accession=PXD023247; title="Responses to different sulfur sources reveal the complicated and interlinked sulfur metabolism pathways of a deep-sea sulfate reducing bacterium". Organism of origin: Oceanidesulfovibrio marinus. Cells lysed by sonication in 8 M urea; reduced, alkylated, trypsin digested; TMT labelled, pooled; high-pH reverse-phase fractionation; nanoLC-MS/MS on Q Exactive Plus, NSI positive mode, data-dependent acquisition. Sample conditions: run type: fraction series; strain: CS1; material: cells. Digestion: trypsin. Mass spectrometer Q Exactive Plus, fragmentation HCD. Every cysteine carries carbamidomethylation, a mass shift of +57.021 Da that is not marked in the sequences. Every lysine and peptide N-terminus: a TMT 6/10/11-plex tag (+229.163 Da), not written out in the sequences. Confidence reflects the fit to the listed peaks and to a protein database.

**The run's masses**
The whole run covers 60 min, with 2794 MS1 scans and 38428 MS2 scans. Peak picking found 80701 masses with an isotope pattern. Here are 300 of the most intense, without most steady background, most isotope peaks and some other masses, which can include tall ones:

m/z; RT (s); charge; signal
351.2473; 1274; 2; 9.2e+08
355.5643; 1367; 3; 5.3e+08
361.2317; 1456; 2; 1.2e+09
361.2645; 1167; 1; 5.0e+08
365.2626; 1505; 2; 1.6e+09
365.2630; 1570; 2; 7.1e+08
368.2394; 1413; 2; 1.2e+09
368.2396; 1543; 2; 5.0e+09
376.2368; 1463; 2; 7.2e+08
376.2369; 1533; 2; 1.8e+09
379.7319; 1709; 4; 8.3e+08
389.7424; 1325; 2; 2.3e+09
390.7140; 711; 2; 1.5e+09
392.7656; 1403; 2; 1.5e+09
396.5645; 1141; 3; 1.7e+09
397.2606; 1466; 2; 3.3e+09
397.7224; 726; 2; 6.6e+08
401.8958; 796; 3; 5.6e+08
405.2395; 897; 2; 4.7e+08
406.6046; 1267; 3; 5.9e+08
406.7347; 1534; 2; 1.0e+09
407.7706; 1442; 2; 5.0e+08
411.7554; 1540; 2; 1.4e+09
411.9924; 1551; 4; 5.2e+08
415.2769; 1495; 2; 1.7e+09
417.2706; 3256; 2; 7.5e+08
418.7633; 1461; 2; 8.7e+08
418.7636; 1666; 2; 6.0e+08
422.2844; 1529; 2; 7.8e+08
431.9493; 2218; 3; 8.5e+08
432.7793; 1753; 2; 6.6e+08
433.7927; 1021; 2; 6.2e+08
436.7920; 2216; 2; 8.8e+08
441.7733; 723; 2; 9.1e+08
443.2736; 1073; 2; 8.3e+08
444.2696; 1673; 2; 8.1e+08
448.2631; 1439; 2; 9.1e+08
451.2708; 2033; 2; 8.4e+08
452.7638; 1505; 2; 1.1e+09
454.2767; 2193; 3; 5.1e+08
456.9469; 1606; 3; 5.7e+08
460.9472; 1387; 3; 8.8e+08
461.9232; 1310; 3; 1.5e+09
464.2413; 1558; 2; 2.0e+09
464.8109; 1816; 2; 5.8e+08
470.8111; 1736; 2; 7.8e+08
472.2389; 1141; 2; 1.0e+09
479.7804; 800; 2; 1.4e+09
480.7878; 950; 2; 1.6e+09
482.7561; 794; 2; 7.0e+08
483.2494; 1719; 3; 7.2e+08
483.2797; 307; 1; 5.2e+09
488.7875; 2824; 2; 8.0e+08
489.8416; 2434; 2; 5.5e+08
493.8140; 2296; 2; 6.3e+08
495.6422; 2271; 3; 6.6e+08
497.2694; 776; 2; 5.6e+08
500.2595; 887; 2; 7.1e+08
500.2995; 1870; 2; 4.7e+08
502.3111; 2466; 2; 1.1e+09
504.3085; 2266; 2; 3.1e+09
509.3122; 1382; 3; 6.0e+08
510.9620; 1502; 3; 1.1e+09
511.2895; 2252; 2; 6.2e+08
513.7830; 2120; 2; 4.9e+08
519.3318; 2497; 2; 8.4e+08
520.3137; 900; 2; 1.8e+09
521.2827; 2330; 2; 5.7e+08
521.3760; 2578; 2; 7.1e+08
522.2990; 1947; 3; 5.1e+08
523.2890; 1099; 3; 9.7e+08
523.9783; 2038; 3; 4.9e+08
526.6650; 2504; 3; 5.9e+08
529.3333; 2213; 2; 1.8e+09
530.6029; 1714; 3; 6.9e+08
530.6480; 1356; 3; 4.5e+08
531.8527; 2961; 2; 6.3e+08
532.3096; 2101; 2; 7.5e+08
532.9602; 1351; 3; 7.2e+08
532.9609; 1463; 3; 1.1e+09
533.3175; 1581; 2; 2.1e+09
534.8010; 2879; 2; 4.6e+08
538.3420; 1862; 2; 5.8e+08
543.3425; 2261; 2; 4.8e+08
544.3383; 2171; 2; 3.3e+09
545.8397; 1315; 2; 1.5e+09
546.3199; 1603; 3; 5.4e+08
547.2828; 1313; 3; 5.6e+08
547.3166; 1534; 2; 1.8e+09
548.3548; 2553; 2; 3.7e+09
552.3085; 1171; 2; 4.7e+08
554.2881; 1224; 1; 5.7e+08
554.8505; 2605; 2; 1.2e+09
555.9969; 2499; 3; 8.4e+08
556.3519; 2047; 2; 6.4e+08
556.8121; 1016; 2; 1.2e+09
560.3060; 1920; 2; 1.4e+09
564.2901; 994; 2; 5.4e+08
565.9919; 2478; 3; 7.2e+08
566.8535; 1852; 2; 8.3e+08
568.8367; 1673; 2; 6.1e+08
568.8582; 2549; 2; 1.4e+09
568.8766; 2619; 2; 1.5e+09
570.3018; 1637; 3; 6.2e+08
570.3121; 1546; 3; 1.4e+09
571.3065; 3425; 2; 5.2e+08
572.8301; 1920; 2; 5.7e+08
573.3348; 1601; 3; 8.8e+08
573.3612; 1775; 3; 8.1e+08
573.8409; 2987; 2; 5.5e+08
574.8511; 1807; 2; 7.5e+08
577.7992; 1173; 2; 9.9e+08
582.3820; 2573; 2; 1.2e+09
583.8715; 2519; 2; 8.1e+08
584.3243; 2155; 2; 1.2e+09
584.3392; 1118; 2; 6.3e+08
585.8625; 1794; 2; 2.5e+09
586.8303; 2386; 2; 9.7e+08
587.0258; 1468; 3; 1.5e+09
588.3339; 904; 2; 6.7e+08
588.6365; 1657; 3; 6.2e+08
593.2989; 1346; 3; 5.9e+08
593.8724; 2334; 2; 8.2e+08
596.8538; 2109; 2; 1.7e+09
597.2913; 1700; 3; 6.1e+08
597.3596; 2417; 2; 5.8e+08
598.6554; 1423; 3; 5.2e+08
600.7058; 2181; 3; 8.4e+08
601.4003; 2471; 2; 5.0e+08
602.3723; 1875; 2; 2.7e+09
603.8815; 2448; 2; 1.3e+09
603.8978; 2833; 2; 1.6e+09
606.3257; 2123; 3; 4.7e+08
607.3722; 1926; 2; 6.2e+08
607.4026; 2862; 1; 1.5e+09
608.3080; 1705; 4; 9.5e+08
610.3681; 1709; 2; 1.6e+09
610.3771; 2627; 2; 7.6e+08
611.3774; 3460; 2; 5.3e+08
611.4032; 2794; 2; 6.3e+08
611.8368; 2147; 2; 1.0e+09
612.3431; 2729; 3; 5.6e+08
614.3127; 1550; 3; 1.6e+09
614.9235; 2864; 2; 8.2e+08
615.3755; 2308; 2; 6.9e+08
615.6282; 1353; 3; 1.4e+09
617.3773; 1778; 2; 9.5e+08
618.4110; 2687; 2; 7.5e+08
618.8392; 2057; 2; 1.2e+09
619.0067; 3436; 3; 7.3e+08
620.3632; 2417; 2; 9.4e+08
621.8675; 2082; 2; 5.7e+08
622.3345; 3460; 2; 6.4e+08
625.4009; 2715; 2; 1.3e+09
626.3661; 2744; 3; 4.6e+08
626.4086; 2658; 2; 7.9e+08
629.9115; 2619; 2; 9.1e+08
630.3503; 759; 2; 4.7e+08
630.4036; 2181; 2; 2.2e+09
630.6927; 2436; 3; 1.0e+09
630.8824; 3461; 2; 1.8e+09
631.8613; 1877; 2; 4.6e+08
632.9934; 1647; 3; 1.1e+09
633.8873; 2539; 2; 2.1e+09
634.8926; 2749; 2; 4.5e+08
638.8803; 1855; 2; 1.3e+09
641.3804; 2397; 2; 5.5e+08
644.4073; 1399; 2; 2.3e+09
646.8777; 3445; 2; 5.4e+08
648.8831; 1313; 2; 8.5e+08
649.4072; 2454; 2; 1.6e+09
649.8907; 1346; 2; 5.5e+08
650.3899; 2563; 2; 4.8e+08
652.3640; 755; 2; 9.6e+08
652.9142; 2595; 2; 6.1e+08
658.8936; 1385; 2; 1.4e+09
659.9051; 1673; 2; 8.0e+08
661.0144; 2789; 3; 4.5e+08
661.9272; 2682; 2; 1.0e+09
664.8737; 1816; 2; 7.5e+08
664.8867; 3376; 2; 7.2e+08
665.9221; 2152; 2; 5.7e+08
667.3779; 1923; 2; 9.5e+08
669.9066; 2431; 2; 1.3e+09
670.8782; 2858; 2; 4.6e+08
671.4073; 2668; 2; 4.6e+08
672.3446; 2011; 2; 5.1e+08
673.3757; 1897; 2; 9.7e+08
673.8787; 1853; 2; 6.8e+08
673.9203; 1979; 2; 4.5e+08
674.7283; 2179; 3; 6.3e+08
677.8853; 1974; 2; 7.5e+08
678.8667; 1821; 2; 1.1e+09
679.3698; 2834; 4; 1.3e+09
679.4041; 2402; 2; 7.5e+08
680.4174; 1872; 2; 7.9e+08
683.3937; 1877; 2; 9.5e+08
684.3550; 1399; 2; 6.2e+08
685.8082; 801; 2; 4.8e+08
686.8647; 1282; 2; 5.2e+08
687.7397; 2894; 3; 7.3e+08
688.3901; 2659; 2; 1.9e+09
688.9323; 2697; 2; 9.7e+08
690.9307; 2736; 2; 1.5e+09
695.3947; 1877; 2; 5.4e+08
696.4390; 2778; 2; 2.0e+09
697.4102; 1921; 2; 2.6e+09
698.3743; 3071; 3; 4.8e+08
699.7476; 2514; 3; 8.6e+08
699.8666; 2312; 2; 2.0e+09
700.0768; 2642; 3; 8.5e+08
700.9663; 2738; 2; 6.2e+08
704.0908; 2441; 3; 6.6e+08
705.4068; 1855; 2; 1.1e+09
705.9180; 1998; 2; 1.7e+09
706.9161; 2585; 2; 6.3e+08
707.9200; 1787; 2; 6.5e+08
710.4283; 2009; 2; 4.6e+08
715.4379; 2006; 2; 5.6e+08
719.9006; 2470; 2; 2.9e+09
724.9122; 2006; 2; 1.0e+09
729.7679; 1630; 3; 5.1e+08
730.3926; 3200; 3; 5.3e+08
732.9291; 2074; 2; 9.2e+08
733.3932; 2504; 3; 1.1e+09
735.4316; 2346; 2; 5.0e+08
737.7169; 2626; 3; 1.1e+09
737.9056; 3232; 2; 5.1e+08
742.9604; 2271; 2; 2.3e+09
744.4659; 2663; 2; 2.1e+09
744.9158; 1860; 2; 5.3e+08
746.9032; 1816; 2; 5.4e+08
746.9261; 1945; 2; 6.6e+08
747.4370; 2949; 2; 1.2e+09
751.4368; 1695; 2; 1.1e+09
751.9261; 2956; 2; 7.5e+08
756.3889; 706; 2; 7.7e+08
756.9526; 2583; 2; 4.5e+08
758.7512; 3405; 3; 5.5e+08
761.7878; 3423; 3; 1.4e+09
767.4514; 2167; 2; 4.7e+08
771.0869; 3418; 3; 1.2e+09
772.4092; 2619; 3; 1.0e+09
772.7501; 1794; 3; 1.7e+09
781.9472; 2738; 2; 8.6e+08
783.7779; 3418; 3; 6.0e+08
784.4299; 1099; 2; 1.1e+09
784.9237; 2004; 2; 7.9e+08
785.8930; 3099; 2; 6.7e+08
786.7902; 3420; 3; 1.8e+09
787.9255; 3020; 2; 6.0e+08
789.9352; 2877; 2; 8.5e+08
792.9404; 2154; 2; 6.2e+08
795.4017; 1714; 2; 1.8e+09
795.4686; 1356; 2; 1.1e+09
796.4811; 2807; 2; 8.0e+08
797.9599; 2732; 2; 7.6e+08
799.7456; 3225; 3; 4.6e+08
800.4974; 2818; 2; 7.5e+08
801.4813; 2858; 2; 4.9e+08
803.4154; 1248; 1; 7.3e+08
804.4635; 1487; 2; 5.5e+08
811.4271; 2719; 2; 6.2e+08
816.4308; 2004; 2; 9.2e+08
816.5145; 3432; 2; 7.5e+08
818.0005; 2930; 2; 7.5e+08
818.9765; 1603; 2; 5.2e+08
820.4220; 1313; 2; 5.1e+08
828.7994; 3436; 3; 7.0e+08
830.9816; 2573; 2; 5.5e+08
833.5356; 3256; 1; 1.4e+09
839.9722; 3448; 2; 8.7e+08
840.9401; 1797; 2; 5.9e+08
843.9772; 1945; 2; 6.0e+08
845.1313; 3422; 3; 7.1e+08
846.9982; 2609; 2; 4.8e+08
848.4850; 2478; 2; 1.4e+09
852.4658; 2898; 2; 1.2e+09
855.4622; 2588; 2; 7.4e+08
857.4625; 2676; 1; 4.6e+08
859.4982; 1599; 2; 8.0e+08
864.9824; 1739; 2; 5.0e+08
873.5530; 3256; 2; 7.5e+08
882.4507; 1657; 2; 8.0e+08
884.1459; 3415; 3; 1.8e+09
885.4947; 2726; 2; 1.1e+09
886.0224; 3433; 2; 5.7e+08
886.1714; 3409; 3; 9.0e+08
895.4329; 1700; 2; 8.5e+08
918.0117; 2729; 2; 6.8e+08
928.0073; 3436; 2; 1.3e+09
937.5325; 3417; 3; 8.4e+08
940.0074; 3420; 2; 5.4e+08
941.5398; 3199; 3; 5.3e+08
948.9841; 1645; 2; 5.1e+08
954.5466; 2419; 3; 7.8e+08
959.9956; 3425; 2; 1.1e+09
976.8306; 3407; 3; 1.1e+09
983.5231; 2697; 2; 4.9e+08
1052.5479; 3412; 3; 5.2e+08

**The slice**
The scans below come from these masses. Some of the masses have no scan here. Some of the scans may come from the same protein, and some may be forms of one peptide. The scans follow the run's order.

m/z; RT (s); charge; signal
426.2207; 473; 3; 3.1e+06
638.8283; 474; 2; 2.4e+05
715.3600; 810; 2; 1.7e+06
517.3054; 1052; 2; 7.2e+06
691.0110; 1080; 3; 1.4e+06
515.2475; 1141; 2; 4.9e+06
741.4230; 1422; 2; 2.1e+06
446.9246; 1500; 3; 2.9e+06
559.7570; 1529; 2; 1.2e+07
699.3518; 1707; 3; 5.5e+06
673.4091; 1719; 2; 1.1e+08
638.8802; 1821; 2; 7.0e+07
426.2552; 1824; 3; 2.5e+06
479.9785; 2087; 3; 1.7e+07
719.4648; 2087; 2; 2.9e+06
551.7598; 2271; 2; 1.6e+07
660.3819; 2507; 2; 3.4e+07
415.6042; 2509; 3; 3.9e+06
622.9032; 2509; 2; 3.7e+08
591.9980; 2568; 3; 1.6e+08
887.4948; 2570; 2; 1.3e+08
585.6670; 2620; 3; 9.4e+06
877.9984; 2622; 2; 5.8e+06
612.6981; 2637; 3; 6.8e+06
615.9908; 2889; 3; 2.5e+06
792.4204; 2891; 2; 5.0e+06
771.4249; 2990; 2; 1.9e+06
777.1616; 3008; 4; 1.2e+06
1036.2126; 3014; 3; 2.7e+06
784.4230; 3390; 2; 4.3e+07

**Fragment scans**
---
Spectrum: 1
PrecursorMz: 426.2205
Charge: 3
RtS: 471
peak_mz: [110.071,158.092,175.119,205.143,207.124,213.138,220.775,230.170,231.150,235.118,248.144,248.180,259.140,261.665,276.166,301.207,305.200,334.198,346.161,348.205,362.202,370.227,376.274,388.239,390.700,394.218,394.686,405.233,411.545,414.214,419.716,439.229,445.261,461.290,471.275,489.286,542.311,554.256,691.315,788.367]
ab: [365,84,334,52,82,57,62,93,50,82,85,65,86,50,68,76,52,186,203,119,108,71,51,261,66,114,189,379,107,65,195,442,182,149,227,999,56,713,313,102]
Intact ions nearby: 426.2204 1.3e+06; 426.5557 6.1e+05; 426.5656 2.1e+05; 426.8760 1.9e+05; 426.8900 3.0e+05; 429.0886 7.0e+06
Hits:
1. ASTPHDYTR: 99%
Explained peaks:
489.286 b3
554.256 y4
439.229 y3
110.071 Imm-H
175.119 y1
691.315 y5
388.239 b2
471.275 b3-H2O
346.161 y5++
419.716 b6++
394.686 y6++
461.290 a3
362.202 b5++
788.367 y6
230.170 whole tag
259.140 y2-NH3
158.092 y1-NH3
207.124 int PH-CO
235.118 int PH
301.207 b1
370.227 b2-H2O
276.166 y2

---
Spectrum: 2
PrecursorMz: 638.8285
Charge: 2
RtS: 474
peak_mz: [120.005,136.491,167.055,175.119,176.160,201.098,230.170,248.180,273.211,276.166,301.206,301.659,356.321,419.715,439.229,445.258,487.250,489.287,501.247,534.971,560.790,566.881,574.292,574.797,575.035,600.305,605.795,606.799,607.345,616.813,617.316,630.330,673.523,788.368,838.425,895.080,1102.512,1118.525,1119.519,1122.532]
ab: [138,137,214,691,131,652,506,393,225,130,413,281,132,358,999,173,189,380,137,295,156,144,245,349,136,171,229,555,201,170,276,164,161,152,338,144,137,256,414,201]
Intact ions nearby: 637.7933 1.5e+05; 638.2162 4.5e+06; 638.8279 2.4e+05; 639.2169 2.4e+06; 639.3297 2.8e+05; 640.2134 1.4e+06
Same neutral mass as scan 1, at another charge and at about the same time. Recurring here: that scan's b1, b3, b6++, y1, y2, y3 and y6.
Hits:
1. ASTPHDYTR: 95%
Explained peaks:
439.229 y3
175.119 y1
230.170 whole tag
301.206 b1
489.287 b3
419.715 b6++
838.425 b6
273.211 a1
788.368 y6
501.247 b7++
276.166 y2

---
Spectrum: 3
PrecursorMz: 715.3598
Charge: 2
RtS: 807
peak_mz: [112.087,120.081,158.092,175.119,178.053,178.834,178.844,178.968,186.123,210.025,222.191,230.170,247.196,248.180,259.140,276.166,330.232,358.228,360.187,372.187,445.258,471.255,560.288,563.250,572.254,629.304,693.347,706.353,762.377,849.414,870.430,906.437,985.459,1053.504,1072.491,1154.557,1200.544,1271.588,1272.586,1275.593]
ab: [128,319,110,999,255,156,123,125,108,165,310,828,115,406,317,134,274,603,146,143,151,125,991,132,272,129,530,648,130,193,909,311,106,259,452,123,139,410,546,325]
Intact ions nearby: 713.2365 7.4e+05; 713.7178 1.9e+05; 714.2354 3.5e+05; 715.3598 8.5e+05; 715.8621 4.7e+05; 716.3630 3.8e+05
Hits:
1. QSDTTSGFTTR: 99%
Explained peaks:
175.119 y1
560.288 b3
870.430 y8
230.170 whole tag
706.353 p-H2O++
358.228 b1
1072.491 y10
120.081 Imm-F
259.140 y2-NH3
906.437 b7
330.232 a1
1053.504 b8
849.414 b6
445.258 b2
360.187 y3-NH3
276.166 y2
762.377 b5
112.087 Imm-R-NH3
1154.557 b9
158.092 y1-NH3
985.459 y9

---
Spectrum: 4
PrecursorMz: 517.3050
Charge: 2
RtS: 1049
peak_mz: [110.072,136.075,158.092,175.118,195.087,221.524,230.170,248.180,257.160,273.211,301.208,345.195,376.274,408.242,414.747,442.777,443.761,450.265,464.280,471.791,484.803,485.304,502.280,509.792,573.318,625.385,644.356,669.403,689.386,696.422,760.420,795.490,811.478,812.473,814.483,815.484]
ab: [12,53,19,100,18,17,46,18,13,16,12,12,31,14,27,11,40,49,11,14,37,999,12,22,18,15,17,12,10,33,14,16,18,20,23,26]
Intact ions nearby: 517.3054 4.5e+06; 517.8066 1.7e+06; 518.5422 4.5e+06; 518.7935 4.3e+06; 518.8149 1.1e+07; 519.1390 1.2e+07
Hits:
1. AM(+15.99)LQAVR: 90%
Explained peaks:
485.304 p-CH4SO++
175.118 y1
230.170 whole tag
696.422 b5-CH4SO
158.092 y1-NH3
795.490 b6-CH4SO
273.211 a1
625.385 b4-CH4SO
760.420 b5
257.160 y2-NH3
669.403 y6-CH4SO
301.208 b1
689.386 b4

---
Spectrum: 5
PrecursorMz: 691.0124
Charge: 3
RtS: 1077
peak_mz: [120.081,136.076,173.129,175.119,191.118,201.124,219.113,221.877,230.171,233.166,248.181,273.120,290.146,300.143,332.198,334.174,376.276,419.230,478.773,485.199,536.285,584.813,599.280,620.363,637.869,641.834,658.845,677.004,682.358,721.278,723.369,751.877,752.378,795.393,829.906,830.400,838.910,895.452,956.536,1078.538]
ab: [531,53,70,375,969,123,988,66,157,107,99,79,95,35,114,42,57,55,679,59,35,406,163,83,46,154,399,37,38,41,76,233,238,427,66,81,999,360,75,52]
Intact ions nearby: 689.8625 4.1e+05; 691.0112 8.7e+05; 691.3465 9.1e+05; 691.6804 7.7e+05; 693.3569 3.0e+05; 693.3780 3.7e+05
Hits: unknown

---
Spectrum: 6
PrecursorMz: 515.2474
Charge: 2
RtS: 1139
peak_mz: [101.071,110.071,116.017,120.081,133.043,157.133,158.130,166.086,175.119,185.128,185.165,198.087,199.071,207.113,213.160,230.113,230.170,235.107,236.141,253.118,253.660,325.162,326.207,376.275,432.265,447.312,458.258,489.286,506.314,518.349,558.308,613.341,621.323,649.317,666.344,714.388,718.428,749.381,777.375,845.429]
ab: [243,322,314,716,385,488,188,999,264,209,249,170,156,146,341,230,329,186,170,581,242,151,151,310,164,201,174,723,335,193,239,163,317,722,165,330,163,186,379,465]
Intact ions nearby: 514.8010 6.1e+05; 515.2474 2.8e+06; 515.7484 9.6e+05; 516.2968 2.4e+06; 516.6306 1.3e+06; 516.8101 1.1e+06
Hits:
1. TTGCQSF: 98%
Explained peaks:
166.086 y1
489.286 b3
649.317 b4
120.081 Imm-F
253.118 y2
133.043 Imm-C(cam)
777.375 b5
230.170 whole tag
621.323 a4
101.071 Imm-Q
235.107 y2-H2O
749.381 a5
432.265 b2

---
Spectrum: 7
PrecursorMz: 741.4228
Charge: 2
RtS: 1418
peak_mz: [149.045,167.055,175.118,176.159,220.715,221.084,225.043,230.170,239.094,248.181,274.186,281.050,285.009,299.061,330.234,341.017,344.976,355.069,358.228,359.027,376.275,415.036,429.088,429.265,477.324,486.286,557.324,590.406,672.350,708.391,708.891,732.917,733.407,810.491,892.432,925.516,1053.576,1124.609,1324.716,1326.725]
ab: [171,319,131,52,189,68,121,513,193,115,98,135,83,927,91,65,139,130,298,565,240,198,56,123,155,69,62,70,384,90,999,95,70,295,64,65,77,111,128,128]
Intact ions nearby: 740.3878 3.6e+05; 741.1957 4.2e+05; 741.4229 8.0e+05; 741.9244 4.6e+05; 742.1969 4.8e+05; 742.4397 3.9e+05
Hits:
1. QAGADGYITK: 99%
Explained peaks:
230.170 whole tag
672.350 b5
358.228 b1
810.491 y5
376.275 y1
477.324 y2
429.265 b2
1124.609 y9
330.234 a1
1053.576 y8
590.406 y3
486.286 b3
925.516 y6
892.432 b7
557.324 b4

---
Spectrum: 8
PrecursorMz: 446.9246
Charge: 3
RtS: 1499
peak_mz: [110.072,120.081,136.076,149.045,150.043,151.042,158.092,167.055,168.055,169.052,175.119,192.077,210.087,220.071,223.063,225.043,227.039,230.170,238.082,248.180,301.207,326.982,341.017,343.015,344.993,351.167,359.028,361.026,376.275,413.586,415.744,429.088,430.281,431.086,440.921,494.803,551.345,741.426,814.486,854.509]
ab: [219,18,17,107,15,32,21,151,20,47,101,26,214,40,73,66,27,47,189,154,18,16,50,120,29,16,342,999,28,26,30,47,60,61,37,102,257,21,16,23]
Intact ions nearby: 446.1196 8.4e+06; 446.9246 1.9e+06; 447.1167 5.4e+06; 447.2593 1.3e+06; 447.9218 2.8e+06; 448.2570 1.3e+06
Hits:
1. ISSLSGNYIR: 35%
2. anything else: 65%
Explained peaks:
175.119 y1
430.281 b2
230.170 whole tag
440.921 p-H2O+++
158.092 y1-NH3
136.076 Imm-Y

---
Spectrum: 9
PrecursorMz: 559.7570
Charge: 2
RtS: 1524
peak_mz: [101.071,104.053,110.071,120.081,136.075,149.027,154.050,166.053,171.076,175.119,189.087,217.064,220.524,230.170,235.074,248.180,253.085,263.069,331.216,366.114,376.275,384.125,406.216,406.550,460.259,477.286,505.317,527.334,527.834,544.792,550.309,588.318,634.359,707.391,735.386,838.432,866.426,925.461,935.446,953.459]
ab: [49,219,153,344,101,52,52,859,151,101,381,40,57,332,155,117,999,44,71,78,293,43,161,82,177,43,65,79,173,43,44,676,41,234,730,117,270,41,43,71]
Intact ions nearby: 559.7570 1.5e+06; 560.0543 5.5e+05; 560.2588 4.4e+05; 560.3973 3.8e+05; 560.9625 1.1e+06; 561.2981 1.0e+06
Hits:
1. TEQFMSM(+15.99): 99%
Explained peaks:
253.085 y2
166.053 y1
735.386 b4
588.318 b3
189.087 y2-CH4SO
120.081 Imm-F
230.170 whole tag
866.426 b5
707.391 a4
104.053 Imm-M
460.259 b2
235.074 y2-H2O
838.432 a5
366.114 y3-H2O
953.459 b6
331.216 b1
101.071 Imm-Q
384.125 y3
935.446 b6-H2O
925.461 a6

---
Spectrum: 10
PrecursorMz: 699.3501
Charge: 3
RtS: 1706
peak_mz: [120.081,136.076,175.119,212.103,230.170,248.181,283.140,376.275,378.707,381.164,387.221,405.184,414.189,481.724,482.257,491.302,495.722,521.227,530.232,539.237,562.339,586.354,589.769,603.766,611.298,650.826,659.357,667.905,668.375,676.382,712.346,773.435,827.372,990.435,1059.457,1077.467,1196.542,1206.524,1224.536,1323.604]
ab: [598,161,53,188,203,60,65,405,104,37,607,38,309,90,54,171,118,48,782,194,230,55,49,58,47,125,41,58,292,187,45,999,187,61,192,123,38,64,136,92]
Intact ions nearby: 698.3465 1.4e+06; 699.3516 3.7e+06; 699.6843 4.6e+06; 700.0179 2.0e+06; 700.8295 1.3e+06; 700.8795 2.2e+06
Hits:
1. HDETDYSFVPNADK: 99%
Explained peaks:
773.435 y5
530.232 b7-H2O++
387.221 y5++
120.081 Imm-F
376.275 y1
414.189 b5++
562.339 y3
230.170 whole tag
539.237 b7++
1059.457 b7-H2O
212.103 int PN
676.382 y4
827.372 b5
491.302 y2
136.076 Imm-Y
1224.536 b8
1077.467 b7
495.722 b6++
378.707 y5-NH3++
1323.604 b9
283.140 int PNA
1206.524 b8-H2O
990.435 b6
603.766 b8-H2O++
482.257 b2
611.298 b3
712.346 b4
659.357 y4-NH3
405.184 b5-H2O++
1196.542 a8

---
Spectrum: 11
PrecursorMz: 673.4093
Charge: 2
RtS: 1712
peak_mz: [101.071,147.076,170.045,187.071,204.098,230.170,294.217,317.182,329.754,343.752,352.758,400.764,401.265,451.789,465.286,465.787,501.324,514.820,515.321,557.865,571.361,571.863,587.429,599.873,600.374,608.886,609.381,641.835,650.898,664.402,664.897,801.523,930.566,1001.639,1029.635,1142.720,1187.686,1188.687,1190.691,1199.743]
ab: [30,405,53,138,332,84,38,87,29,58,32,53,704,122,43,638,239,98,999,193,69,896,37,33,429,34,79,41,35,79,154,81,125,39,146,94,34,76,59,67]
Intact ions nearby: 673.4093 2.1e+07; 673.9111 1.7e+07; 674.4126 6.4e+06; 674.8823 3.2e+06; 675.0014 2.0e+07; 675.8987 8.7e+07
Hits:
1. KVDEVLGQ: 99%
Explained peaks:
515.321 b5++
571.863 b6++
465.787 b4++
600.374 b7++
147.076 y1
204.098 y2
664.897 p-NH3++
1029.635 b5
187.071 y2-NH3
930.566 b4
1142.720 b6
317.182 y3
230.170 whole tag
801.523 b3
664.402 p-H2O++
1199.743 b7
1001.639 a5
587.429 b1
101.071 Imm-Q

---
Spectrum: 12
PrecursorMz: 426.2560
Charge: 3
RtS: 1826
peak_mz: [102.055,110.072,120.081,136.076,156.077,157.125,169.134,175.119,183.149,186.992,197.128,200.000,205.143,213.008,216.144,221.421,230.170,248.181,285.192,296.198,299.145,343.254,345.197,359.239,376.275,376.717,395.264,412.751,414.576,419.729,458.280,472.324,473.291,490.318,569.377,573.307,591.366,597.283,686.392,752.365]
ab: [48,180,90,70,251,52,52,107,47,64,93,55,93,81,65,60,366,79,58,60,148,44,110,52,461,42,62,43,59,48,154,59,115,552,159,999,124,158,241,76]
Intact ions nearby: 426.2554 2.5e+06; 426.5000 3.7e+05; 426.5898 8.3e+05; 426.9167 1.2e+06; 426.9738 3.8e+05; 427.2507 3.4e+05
Hits:
1. DLDLTNK: 99%
Explained peaks:
573.307 b3
490.318 y2
376.275 y1
230.170 whole tag
686.392 b4
458.280 b2
591.366 y3
473.291 y2-NH3
345.197 b1
Likely also present: HDDIPLLAR/3 at m/z 426.92, with y1 175.119, y3 359.239, y4 472.324, y5 569.377, b3 597.283

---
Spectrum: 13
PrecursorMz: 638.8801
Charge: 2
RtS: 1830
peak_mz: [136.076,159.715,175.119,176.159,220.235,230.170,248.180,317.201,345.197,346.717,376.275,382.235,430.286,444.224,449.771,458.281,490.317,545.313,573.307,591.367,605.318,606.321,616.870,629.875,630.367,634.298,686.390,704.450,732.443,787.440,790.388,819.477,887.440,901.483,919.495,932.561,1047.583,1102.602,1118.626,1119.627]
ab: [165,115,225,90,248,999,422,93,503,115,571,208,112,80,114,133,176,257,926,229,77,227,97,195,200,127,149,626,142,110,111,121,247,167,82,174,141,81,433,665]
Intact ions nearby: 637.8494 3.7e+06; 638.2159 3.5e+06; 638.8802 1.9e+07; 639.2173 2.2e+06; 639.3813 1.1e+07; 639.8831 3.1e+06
The same neutral mass as scan 12, in a different charge state and at about the same time. Recurring here: that scan's b1, b2, b3, b4, y1, y2 and y3.
Hits:
1. DLDLTNK: 99%
Explained peaks:
230.170 whole tag
573.307 b3
704.450 y4
376.275 y1
345.197 b1
545.313 a3
591.367 y3
630.367 p-NH3++
629.875 p-H2O++
490.317 y2
932.561 y6
901.483 b6
686.390 b4
458.281 b2
819.477 y5
430.286 a2
787.440 b5
317.201 a1

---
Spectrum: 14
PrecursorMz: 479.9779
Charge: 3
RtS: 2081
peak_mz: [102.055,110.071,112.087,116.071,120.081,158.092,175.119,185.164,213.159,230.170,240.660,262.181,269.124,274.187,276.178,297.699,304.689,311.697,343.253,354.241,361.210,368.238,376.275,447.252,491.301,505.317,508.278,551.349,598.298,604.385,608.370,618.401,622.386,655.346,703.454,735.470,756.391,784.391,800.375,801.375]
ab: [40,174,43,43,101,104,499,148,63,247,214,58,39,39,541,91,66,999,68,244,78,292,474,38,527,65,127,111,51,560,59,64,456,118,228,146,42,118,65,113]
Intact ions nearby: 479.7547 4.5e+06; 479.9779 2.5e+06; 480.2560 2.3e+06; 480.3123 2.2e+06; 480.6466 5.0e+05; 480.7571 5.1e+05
Hits:
1. IHAAIVLDK: 99%
Explained peaks:
311.697 b4++
604.385 y3
276.178 b3++
491.301 y2
376.275 y1
622.386 b4
368.238 b5++
230.170 whole tag
703.454 y4
240.660 b2++
110.071 Imm-H
185.164 int IV-CO
735.470 b5
551.349 b3
343.253 b1
213.159 int IV

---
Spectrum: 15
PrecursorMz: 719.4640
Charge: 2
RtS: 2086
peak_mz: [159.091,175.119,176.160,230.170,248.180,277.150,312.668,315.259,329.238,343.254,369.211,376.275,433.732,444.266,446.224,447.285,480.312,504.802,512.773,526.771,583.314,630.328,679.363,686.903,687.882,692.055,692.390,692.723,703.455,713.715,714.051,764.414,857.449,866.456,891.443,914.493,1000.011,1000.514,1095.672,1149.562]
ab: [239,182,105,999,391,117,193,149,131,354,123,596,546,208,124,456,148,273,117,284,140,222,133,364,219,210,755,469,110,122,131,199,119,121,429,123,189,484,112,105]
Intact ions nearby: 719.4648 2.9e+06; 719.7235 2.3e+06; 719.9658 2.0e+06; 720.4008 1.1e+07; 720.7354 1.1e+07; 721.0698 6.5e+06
The same neutral mass as scan 14, at another charge and at about the same time. Shared peaks include scan 14's b1, y1 and y4.
Hits:
1. IHAAIVLDK: 90%
Explained peaks:
230.170 whole tag
376.275 y1
343.254 b1
315.259 a1
480.312 b2
1095.672 y8
703.455 y4

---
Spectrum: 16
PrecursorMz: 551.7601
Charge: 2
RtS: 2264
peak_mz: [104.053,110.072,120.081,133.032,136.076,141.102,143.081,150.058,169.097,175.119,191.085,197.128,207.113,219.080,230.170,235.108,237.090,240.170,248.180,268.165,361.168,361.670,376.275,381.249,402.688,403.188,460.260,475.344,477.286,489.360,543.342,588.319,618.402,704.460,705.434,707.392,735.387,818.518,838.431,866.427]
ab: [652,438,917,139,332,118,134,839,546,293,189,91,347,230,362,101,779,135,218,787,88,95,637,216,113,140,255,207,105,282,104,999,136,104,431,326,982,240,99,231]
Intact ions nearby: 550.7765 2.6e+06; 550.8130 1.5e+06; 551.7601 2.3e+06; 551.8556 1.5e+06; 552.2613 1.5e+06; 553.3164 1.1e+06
Relative to scan 9, the neutral mass is about 15.99 Da lighter. Recurring here: scan 9's b2, b3, b4 and b5. Moved by the same mass: scan 9's y1 to 150.058, y2 to 237.090.
Hits:
1. TEQFMSM: 95%
Explained peaks:
588.319 b3
735.387 b4
120.081 Imm-F
150.058 y1
237.090 y2
104.053 Imm-M
230.170 whole tag
707.392 a4
460.260 b2
866.427 b5
219.080 y2-H2O
838.431 a5

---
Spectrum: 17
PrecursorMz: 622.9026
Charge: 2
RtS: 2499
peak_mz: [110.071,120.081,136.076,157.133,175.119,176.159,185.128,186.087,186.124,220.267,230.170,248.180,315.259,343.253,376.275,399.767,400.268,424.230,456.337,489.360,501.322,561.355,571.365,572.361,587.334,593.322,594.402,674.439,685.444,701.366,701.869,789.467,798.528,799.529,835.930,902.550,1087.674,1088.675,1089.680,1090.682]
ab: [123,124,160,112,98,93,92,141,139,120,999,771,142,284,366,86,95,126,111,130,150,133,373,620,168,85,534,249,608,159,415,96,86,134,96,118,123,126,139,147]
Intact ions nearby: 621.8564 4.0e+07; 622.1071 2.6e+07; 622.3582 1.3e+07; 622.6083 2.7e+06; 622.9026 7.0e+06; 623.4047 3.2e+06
Hits:
1. LLDLGQK: 99%
Explained peaks:
230.170 whole tag
571.365 b3
376.275 y1
343.253 b1
674.439 y4
315.259 a1
561.355 y3
902.550 y6
456.337 b2
789.467 y5

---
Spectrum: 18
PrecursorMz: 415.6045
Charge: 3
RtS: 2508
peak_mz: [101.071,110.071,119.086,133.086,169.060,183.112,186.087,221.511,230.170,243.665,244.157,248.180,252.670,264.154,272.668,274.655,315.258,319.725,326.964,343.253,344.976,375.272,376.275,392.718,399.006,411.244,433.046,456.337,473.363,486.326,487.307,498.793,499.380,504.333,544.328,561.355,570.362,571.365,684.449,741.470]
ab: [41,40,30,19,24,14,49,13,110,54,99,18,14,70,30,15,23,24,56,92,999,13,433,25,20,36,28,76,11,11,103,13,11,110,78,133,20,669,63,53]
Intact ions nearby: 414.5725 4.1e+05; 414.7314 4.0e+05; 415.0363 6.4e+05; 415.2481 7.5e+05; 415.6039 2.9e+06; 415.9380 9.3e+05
Same neutral mass as scan 17, at another charge and at about the same time. Shared peaks include that scan's b1, b2, b3, y1 and y3.
Hits:
1. LLDLGQK: 99%
Explained peaks:
571.365 b3
376.275 y1
561.355 y3
504.333 y2
230.170 whole tag
487.307 y2-NH3
244.157 y2-NH3++
343.253 b1
544.328 y3-NH3
456.337 b2
684.449 b4
741.470 b5
186.087 int GQ
101.071 Imm-Q
272.668 y3-NH3++
315.258 a1
252.670 y2++
486.326 y2-H2O

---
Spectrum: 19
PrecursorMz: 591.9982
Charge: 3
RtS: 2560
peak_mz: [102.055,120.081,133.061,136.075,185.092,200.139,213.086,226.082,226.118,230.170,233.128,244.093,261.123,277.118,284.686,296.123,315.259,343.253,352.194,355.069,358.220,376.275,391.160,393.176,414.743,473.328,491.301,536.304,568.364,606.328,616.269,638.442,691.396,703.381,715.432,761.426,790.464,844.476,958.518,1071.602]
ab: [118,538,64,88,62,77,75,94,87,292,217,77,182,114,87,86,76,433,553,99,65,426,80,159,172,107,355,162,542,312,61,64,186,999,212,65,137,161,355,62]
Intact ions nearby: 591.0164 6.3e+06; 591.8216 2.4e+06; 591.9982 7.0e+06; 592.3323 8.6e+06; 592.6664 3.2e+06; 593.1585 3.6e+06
Hits:
1. IPQFENLPDDK: 99%
Explained peaks:
703.381 y4
352.194 y4++
568.364 b3
120.081 Imm-F
343.253 b1
376.275 y1
958.518 b6
491.301 y2
606.328 y3
230.170 whole tag
715.432 b4
844.476 b5
102.055 Imm-E
277.118 int FE
226.082 int EN-H2O
226.118 int PQ
391.160 int FEN
244.093 int EN
315.259 a1
213.086 int PD
185.092 int PD-CO
1071.602 b7
616.269 int PQFEN

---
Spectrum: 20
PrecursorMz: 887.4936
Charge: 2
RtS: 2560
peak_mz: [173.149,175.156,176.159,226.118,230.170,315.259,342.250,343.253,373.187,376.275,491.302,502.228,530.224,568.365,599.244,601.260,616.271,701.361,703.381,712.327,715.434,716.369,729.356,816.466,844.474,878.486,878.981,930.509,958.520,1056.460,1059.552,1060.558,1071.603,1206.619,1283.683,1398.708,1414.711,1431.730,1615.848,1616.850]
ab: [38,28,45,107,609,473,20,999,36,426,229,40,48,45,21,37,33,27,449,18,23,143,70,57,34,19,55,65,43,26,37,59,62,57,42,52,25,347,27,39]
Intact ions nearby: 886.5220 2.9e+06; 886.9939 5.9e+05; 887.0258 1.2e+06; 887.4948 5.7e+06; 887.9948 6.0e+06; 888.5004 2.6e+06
The same neutral mass as scan 19, in a different charge state and at about the same time. The peaks in common include scan 19's b3, b4, b5, b6, b7, y1, y2 and y4.
Hits:
1. IPQFENLPDDK: 99%
Explained peaks:
343.253 b1
230.170 whole tag
315.259 a1
703.381 y4
376.275 y1
1431.730 y10
491.302 y2
716.369 y10++
226.118 int PQ
729.356 int PQFENL
930.509 y6
1071.603 b7
816.466 y5
1206.619 y8
878.981 p-NH3++
1398.708 b10
568.365 b3
958.520 b6
1283.683 b9
502.228 int PQFE
1059.552 y7
373.187 int PQF
844.474 b5
616.271 int PQFEN
1414.711 y10-NH3
715.434 b4
878.486 p-H2O++

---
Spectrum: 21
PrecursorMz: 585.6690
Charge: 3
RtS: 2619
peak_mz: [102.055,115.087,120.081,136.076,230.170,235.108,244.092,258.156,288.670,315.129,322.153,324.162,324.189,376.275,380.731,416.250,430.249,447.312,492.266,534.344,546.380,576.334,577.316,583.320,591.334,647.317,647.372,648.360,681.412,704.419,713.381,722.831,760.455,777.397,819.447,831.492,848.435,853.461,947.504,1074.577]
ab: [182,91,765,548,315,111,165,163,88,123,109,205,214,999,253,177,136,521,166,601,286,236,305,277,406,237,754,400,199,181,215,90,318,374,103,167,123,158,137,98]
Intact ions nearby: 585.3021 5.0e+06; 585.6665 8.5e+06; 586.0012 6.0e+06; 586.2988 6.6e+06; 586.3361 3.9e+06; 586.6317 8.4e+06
Hits:
1. FAQAIAAGDFSAK: 99%
Explained peaks:
376.275 y1
120.081 Imm-F
647.372 b4
534.344 y3
447.312 y2
760.455 b5
230.170 whole tag
576.334 b3
681.412 y4
831.492 b6
244.092 int AGD
853.461 y6
315.129 int AAGD
235.108 int FS
1074.577 b9

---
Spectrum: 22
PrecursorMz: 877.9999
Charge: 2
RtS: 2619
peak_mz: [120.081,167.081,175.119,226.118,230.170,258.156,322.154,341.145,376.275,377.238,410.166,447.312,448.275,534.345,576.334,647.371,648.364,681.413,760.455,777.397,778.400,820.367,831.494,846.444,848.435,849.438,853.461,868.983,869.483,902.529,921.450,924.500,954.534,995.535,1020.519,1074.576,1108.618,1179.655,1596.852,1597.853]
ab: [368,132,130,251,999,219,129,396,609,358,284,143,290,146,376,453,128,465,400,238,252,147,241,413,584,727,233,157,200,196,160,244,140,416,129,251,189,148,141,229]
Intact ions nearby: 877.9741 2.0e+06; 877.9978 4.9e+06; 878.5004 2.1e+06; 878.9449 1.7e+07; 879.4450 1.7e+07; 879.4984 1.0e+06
Same neutral mass as scan 21, at another charge and at about the same time. Shared peaks include scan 21's b5, b6, b9, y1, y2, y3, y4 and y6.
Hits:
1. FAQAIAAGDFSAK: 99%
Explained peaks:
230.170 whole tag
376.275 y1
681.413 y4
647.371 b4
995.535 y8
760.455 b5
576.334 b3
120.081 Imm-F
377.238 b1
448.275 b2
1074.576 b9
924.500 y7
831.494 b6
853.461 y6
869.483 p-NH3++
902.529 b7
1108.618 y9
868.983 p-H2O++
1179.655 y10
534.345 y3
447.312 y2

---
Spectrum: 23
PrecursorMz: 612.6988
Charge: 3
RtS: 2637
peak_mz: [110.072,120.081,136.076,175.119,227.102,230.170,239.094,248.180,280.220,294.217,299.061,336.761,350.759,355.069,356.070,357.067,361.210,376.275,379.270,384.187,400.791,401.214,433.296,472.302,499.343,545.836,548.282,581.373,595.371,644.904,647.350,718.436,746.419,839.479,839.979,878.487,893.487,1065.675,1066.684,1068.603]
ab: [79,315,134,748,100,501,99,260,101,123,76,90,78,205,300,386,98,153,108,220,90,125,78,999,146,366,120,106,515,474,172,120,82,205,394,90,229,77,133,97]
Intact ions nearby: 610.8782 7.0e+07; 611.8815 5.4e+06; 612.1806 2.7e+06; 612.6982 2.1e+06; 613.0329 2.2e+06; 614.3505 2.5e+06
Hits:
1. KLGADFVVFPER: 99%
Explained peaks:
472.302 b5++
175.119 y1
595.371 b7++
230.170 whole tag
644.904 b8++
545.836 b6++
120.081 Imm-F
893.487 y7
384.187 y3-NH3
647.350 y5
401.214 y3
294.217 b1++
718.436 b9++
548.282 y4
379.270 b3++
227.102 int PE
746.419 y6
350.759 b2++

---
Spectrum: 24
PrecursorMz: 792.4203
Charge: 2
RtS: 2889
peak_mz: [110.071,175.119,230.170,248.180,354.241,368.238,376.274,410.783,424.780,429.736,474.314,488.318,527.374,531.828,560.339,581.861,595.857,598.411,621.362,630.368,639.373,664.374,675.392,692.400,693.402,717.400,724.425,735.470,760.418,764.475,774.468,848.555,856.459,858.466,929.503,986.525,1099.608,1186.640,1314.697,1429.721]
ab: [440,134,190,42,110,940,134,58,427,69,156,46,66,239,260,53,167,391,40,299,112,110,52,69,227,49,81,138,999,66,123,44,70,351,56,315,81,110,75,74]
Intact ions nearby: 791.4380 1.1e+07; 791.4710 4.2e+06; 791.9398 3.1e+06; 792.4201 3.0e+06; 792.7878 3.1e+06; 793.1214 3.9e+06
Hits:
1. M(+15.99)ESVLDQLFTR: 50%
2. anything else: 50%
Explained peaks:
760.418 p-CH4SO++
230.170 whole tag
175.119 y1
664.374 y5
856.459 b6-CH4SO

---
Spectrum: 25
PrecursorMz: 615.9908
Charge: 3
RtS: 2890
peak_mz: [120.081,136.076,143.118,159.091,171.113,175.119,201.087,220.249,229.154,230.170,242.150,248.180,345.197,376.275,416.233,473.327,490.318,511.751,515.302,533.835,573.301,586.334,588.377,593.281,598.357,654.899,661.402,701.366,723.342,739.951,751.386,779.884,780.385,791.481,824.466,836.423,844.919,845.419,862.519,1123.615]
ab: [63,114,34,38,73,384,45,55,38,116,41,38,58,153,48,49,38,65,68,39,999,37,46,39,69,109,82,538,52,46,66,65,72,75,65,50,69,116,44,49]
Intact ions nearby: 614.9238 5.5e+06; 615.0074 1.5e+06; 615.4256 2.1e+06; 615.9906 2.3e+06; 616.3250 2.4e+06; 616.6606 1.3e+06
Hits: no reliable match

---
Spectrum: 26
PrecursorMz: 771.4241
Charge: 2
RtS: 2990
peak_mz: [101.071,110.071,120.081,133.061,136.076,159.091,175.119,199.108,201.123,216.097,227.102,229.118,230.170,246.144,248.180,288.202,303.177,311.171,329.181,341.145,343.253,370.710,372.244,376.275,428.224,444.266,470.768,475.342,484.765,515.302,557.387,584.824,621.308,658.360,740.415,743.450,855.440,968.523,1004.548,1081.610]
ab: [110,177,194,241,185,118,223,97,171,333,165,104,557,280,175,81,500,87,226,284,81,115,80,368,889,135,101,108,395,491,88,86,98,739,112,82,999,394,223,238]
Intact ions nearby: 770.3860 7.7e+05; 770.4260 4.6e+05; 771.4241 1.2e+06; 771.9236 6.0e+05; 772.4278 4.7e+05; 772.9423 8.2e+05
Hits:
1. VDAPQDILSQLN: 99%
Explained peaks:
855.440 b6
230.170 whole tag
515.302 b3
968.523 b7
341.145 int PQD
246.144 y2
133.061 y1
1081.610 b8
329.181 int LSQ
444.266 b2
740.415 b5
101.071 Imm-Q
229.118 y2-NH3
311.171 int LSQ-H2O

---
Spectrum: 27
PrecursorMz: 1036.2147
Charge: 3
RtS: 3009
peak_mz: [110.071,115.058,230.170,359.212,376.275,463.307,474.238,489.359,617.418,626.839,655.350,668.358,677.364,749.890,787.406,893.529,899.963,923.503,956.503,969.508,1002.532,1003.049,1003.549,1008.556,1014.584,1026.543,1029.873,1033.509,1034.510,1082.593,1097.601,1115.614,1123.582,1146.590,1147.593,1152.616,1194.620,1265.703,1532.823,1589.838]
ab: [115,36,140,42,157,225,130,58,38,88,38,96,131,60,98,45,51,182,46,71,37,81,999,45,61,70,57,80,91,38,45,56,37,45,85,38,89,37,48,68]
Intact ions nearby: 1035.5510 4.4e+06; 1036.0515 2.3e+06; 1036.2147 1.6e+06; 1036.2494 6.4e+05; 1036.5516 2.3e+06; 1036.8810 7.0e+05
Hits:
1. NEVVETTLHTYGPQIADDFEQIK as its M+1 isotope: 98%
Explained peaks:
376.275 y1
230.170 whole tag
677.364 b10++
110.071 Imm-H
787.406 b12++
668.358 b10-H2O++
1194.620 y8
626.839 b9++
1589.838 y12
749.890 b11-H2O++
489.359 y2
1029.873 p-H2O+++
1115.614 b8
899.963 b14++
1532.823 y11
956.503 b15++
893.529 y5
1097.601 b8-H2O
1008.556 y6
617.418 y3
1002.532 b7
1123.582 y7

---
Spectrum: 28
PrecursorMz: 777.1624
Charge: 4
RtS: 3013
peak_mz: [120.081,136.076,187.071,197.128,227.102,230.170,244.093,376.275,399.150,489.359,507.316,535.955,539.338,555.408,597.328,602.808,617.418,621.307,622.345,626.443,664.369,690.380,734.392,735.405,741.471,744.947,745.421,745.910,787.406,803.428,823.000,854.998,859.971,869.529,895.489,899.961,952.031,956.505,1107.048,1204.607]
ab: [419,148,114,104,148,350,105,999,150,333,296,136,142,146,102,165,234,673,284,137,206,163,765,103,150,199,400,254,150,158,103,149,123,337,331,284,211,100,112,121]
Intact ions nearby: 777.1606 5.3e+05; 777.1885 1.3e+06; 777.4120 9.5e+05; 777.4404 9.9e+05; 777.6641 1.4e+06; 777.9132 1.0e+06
Hits:
1. NEVVETTLHTYGPQIADDFEQIK: 90%
Explained peaks:
376.275 y1
120.081 Imm-F
230.170 whole tag
489.359 y2
899.961 b14++
617.418 y3
787.406 b12++
136.076 Imm-Y
1107.048 b18++
956.505 b15++

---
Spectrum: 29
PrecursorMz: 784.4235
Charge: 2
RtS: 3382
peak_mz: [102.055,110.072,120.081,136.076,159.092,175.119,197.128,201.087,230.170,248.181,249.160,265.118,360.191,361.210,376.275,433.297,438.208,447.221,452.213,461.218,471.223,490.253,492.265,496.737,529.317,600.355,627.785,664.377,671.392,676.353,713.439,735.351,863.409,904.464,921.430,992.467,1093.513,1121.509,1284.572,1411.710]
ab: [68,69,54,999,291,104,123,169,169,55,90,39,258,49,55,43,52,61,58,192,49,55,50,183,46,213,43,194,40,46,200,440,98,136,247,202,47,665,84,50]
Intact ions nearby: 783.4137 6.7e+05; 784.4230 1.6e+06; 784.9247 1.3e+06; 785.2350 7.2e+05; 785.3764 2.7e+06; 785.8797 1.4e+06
Hits:
1. MESVLDQLFTR: 80%
2. anything else: 20%
Explained peaks:
664.377 y5
230.170 whole tag
904.464 b6
175.119 y1
102.055 Imm-E
490.253 b2
120.081 Imm-F
361.210 b1
676.353 b4

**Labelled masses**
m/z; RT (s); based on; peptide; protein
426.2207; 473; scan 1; ASTPHDYTR; GAF domain-containing protein (A0ABX6NII2)
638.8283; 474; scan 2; ASTPHDYTR; GAF domain-containing protein (A0ABX6NII2)
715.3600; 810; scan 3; QSDTTSGFTTR; GAF domain-containing protein (A0ABX6NII2)
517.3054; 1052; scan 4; AM(+15.99)LQAVR; cas8c
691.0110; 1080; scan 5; unassigned; -
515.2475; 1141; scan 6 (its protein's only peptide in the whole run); TTGCQSF; Cysteine rich repeat-containing protein (A0A6P1ZKI6) (rests on one peptide)
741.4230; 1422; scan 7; QAGADGYITK; Response regulator (A0A6P1ZAW0)
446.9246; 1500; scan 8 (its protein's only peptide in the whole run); ISSLSGNYIR (only a guess); DUF3732 domain-containing protein (A0A6P1ZLU7), if the peptide is right (rests on one peptide)
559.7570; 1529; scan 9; TEQFMSM(+15.99); Cyclic nucleotide-binding domain-containing protein (A0ABX6NDD5)
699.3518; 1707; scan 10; HDETDYSFVPNADK; TrkA family potassium uptake protein (A0A6P1ZL08)
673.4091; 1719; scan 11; KVDEVLGQ; Response regulator (A0A6P1ZAW0)
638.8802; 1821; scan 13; DLDLTNK; TrkA family potassium uptake protein (A0A6P1ZL08)
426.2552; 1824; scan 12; DLDLTNK; TrkA family potassium uptake protein (A0A6P1ZL08)
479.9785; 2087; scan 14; IHAAIVLDK; cas8c
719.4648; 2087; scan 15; IHAAIVLDK; cas8c
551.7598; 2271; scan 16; TEQFMSM; Cyclic nucleotide-binding domain-containing protein (A0ABX6NDD5)
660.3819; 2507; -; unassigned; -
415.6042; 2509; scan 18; LLDLGQK; cas8c
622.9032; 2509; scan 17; LLDLGQK; cas8c
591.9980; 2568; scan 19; IPQFENLPDDK; Cyclic nucleotide-binding domain-containing protein (A0ABX6NDD5)
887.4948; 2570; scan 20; IPQFENLPDDK; Cyclic nucleotide-binding domain-containing protein (A0ABX6NDD5)
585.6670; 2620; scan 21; FAQAIAAGDFSAK; PAS domain-containing protein (A0ABX6NBV5)
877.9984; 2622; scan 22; FAQAIAAGDFSAK; PAS domain-containing protein (A0ABX6NBV5)
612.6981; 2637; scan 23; KLGADFVVFPER; TrkA family potassium uptake protein (A0A6P1ZL08)
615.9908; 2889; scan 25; unassigned; -
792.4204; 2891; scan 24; M(+15.99)ESVLDQLFTR (only a guess); Cyclic nucleotide-binding domain-containing protein (A0ABX6NDD5), if the peptide is right
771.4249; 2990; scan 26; VDAPQDILSQLN; GAF domain-containing protein (A0ABX6NII2)
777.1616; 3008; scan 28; NEVVETTLHTYGPQIADDFEQIK; PAS domain-containing protein (A0ABX6NBV5)
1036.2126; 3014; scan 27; NEVVETTLHTYGPQIADDFEQIK as its M+1 isotope; PAS domain-containing protein (A0ABX6NBV5)
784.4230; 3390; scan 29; MESVLDQLFTR (uncertain); Cyclic nucleotide-binding domain-containing protein (A0ABX6NDD5), if the peptide is right

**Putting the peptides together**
- Scans 1, 2, 3 and 26: 3 peptides of GAF domain-containing protein (E8L03_14325, A0ABX6NII2). These scans cover residues 4-12, 118-128 and 274-285 of its 426 residues.
- Scans 4, 14, 15, 17 and 18: 3 peptides of Type I-C CRISPR-associated protein Cas8c/Csd1 (cas8c, A0ABX6NI11). These scans cover residues 31-39, 325-331 and 549-555 of its 623 residues.
- Scans 7 and 11: 2 peptides of Response regulator (DQK91_19400, A0A6P1ZAW0). These scans cover residues 96-105 and 115-122 of its 122 residues.
- Scans 9, 16, 19 and 20: 2 peptides of Cyclic nucleotide-binding domain-containing protein (E8L03_01095, A0ABX6NDD5). These scans cover residues 9-19 and 140-146 of its 157 residues. Scans 24 and 29 may belong here too.
- Scans 10, 12, 13 and 23: 3 peptides of TrkA family potassium uptake protein (DQK91_08465, A0A6P1ZL08). These scans cover residues 113-124, 166-172 and 183-196 of its 218 residues.
- Scans 21, 22, 27 and 28: 2 peptides of PAS domain-containing protein (E8L03_03635, A0ABX6NBV5). These scans cover residues 260-282 and 339-351 of its 820 residues.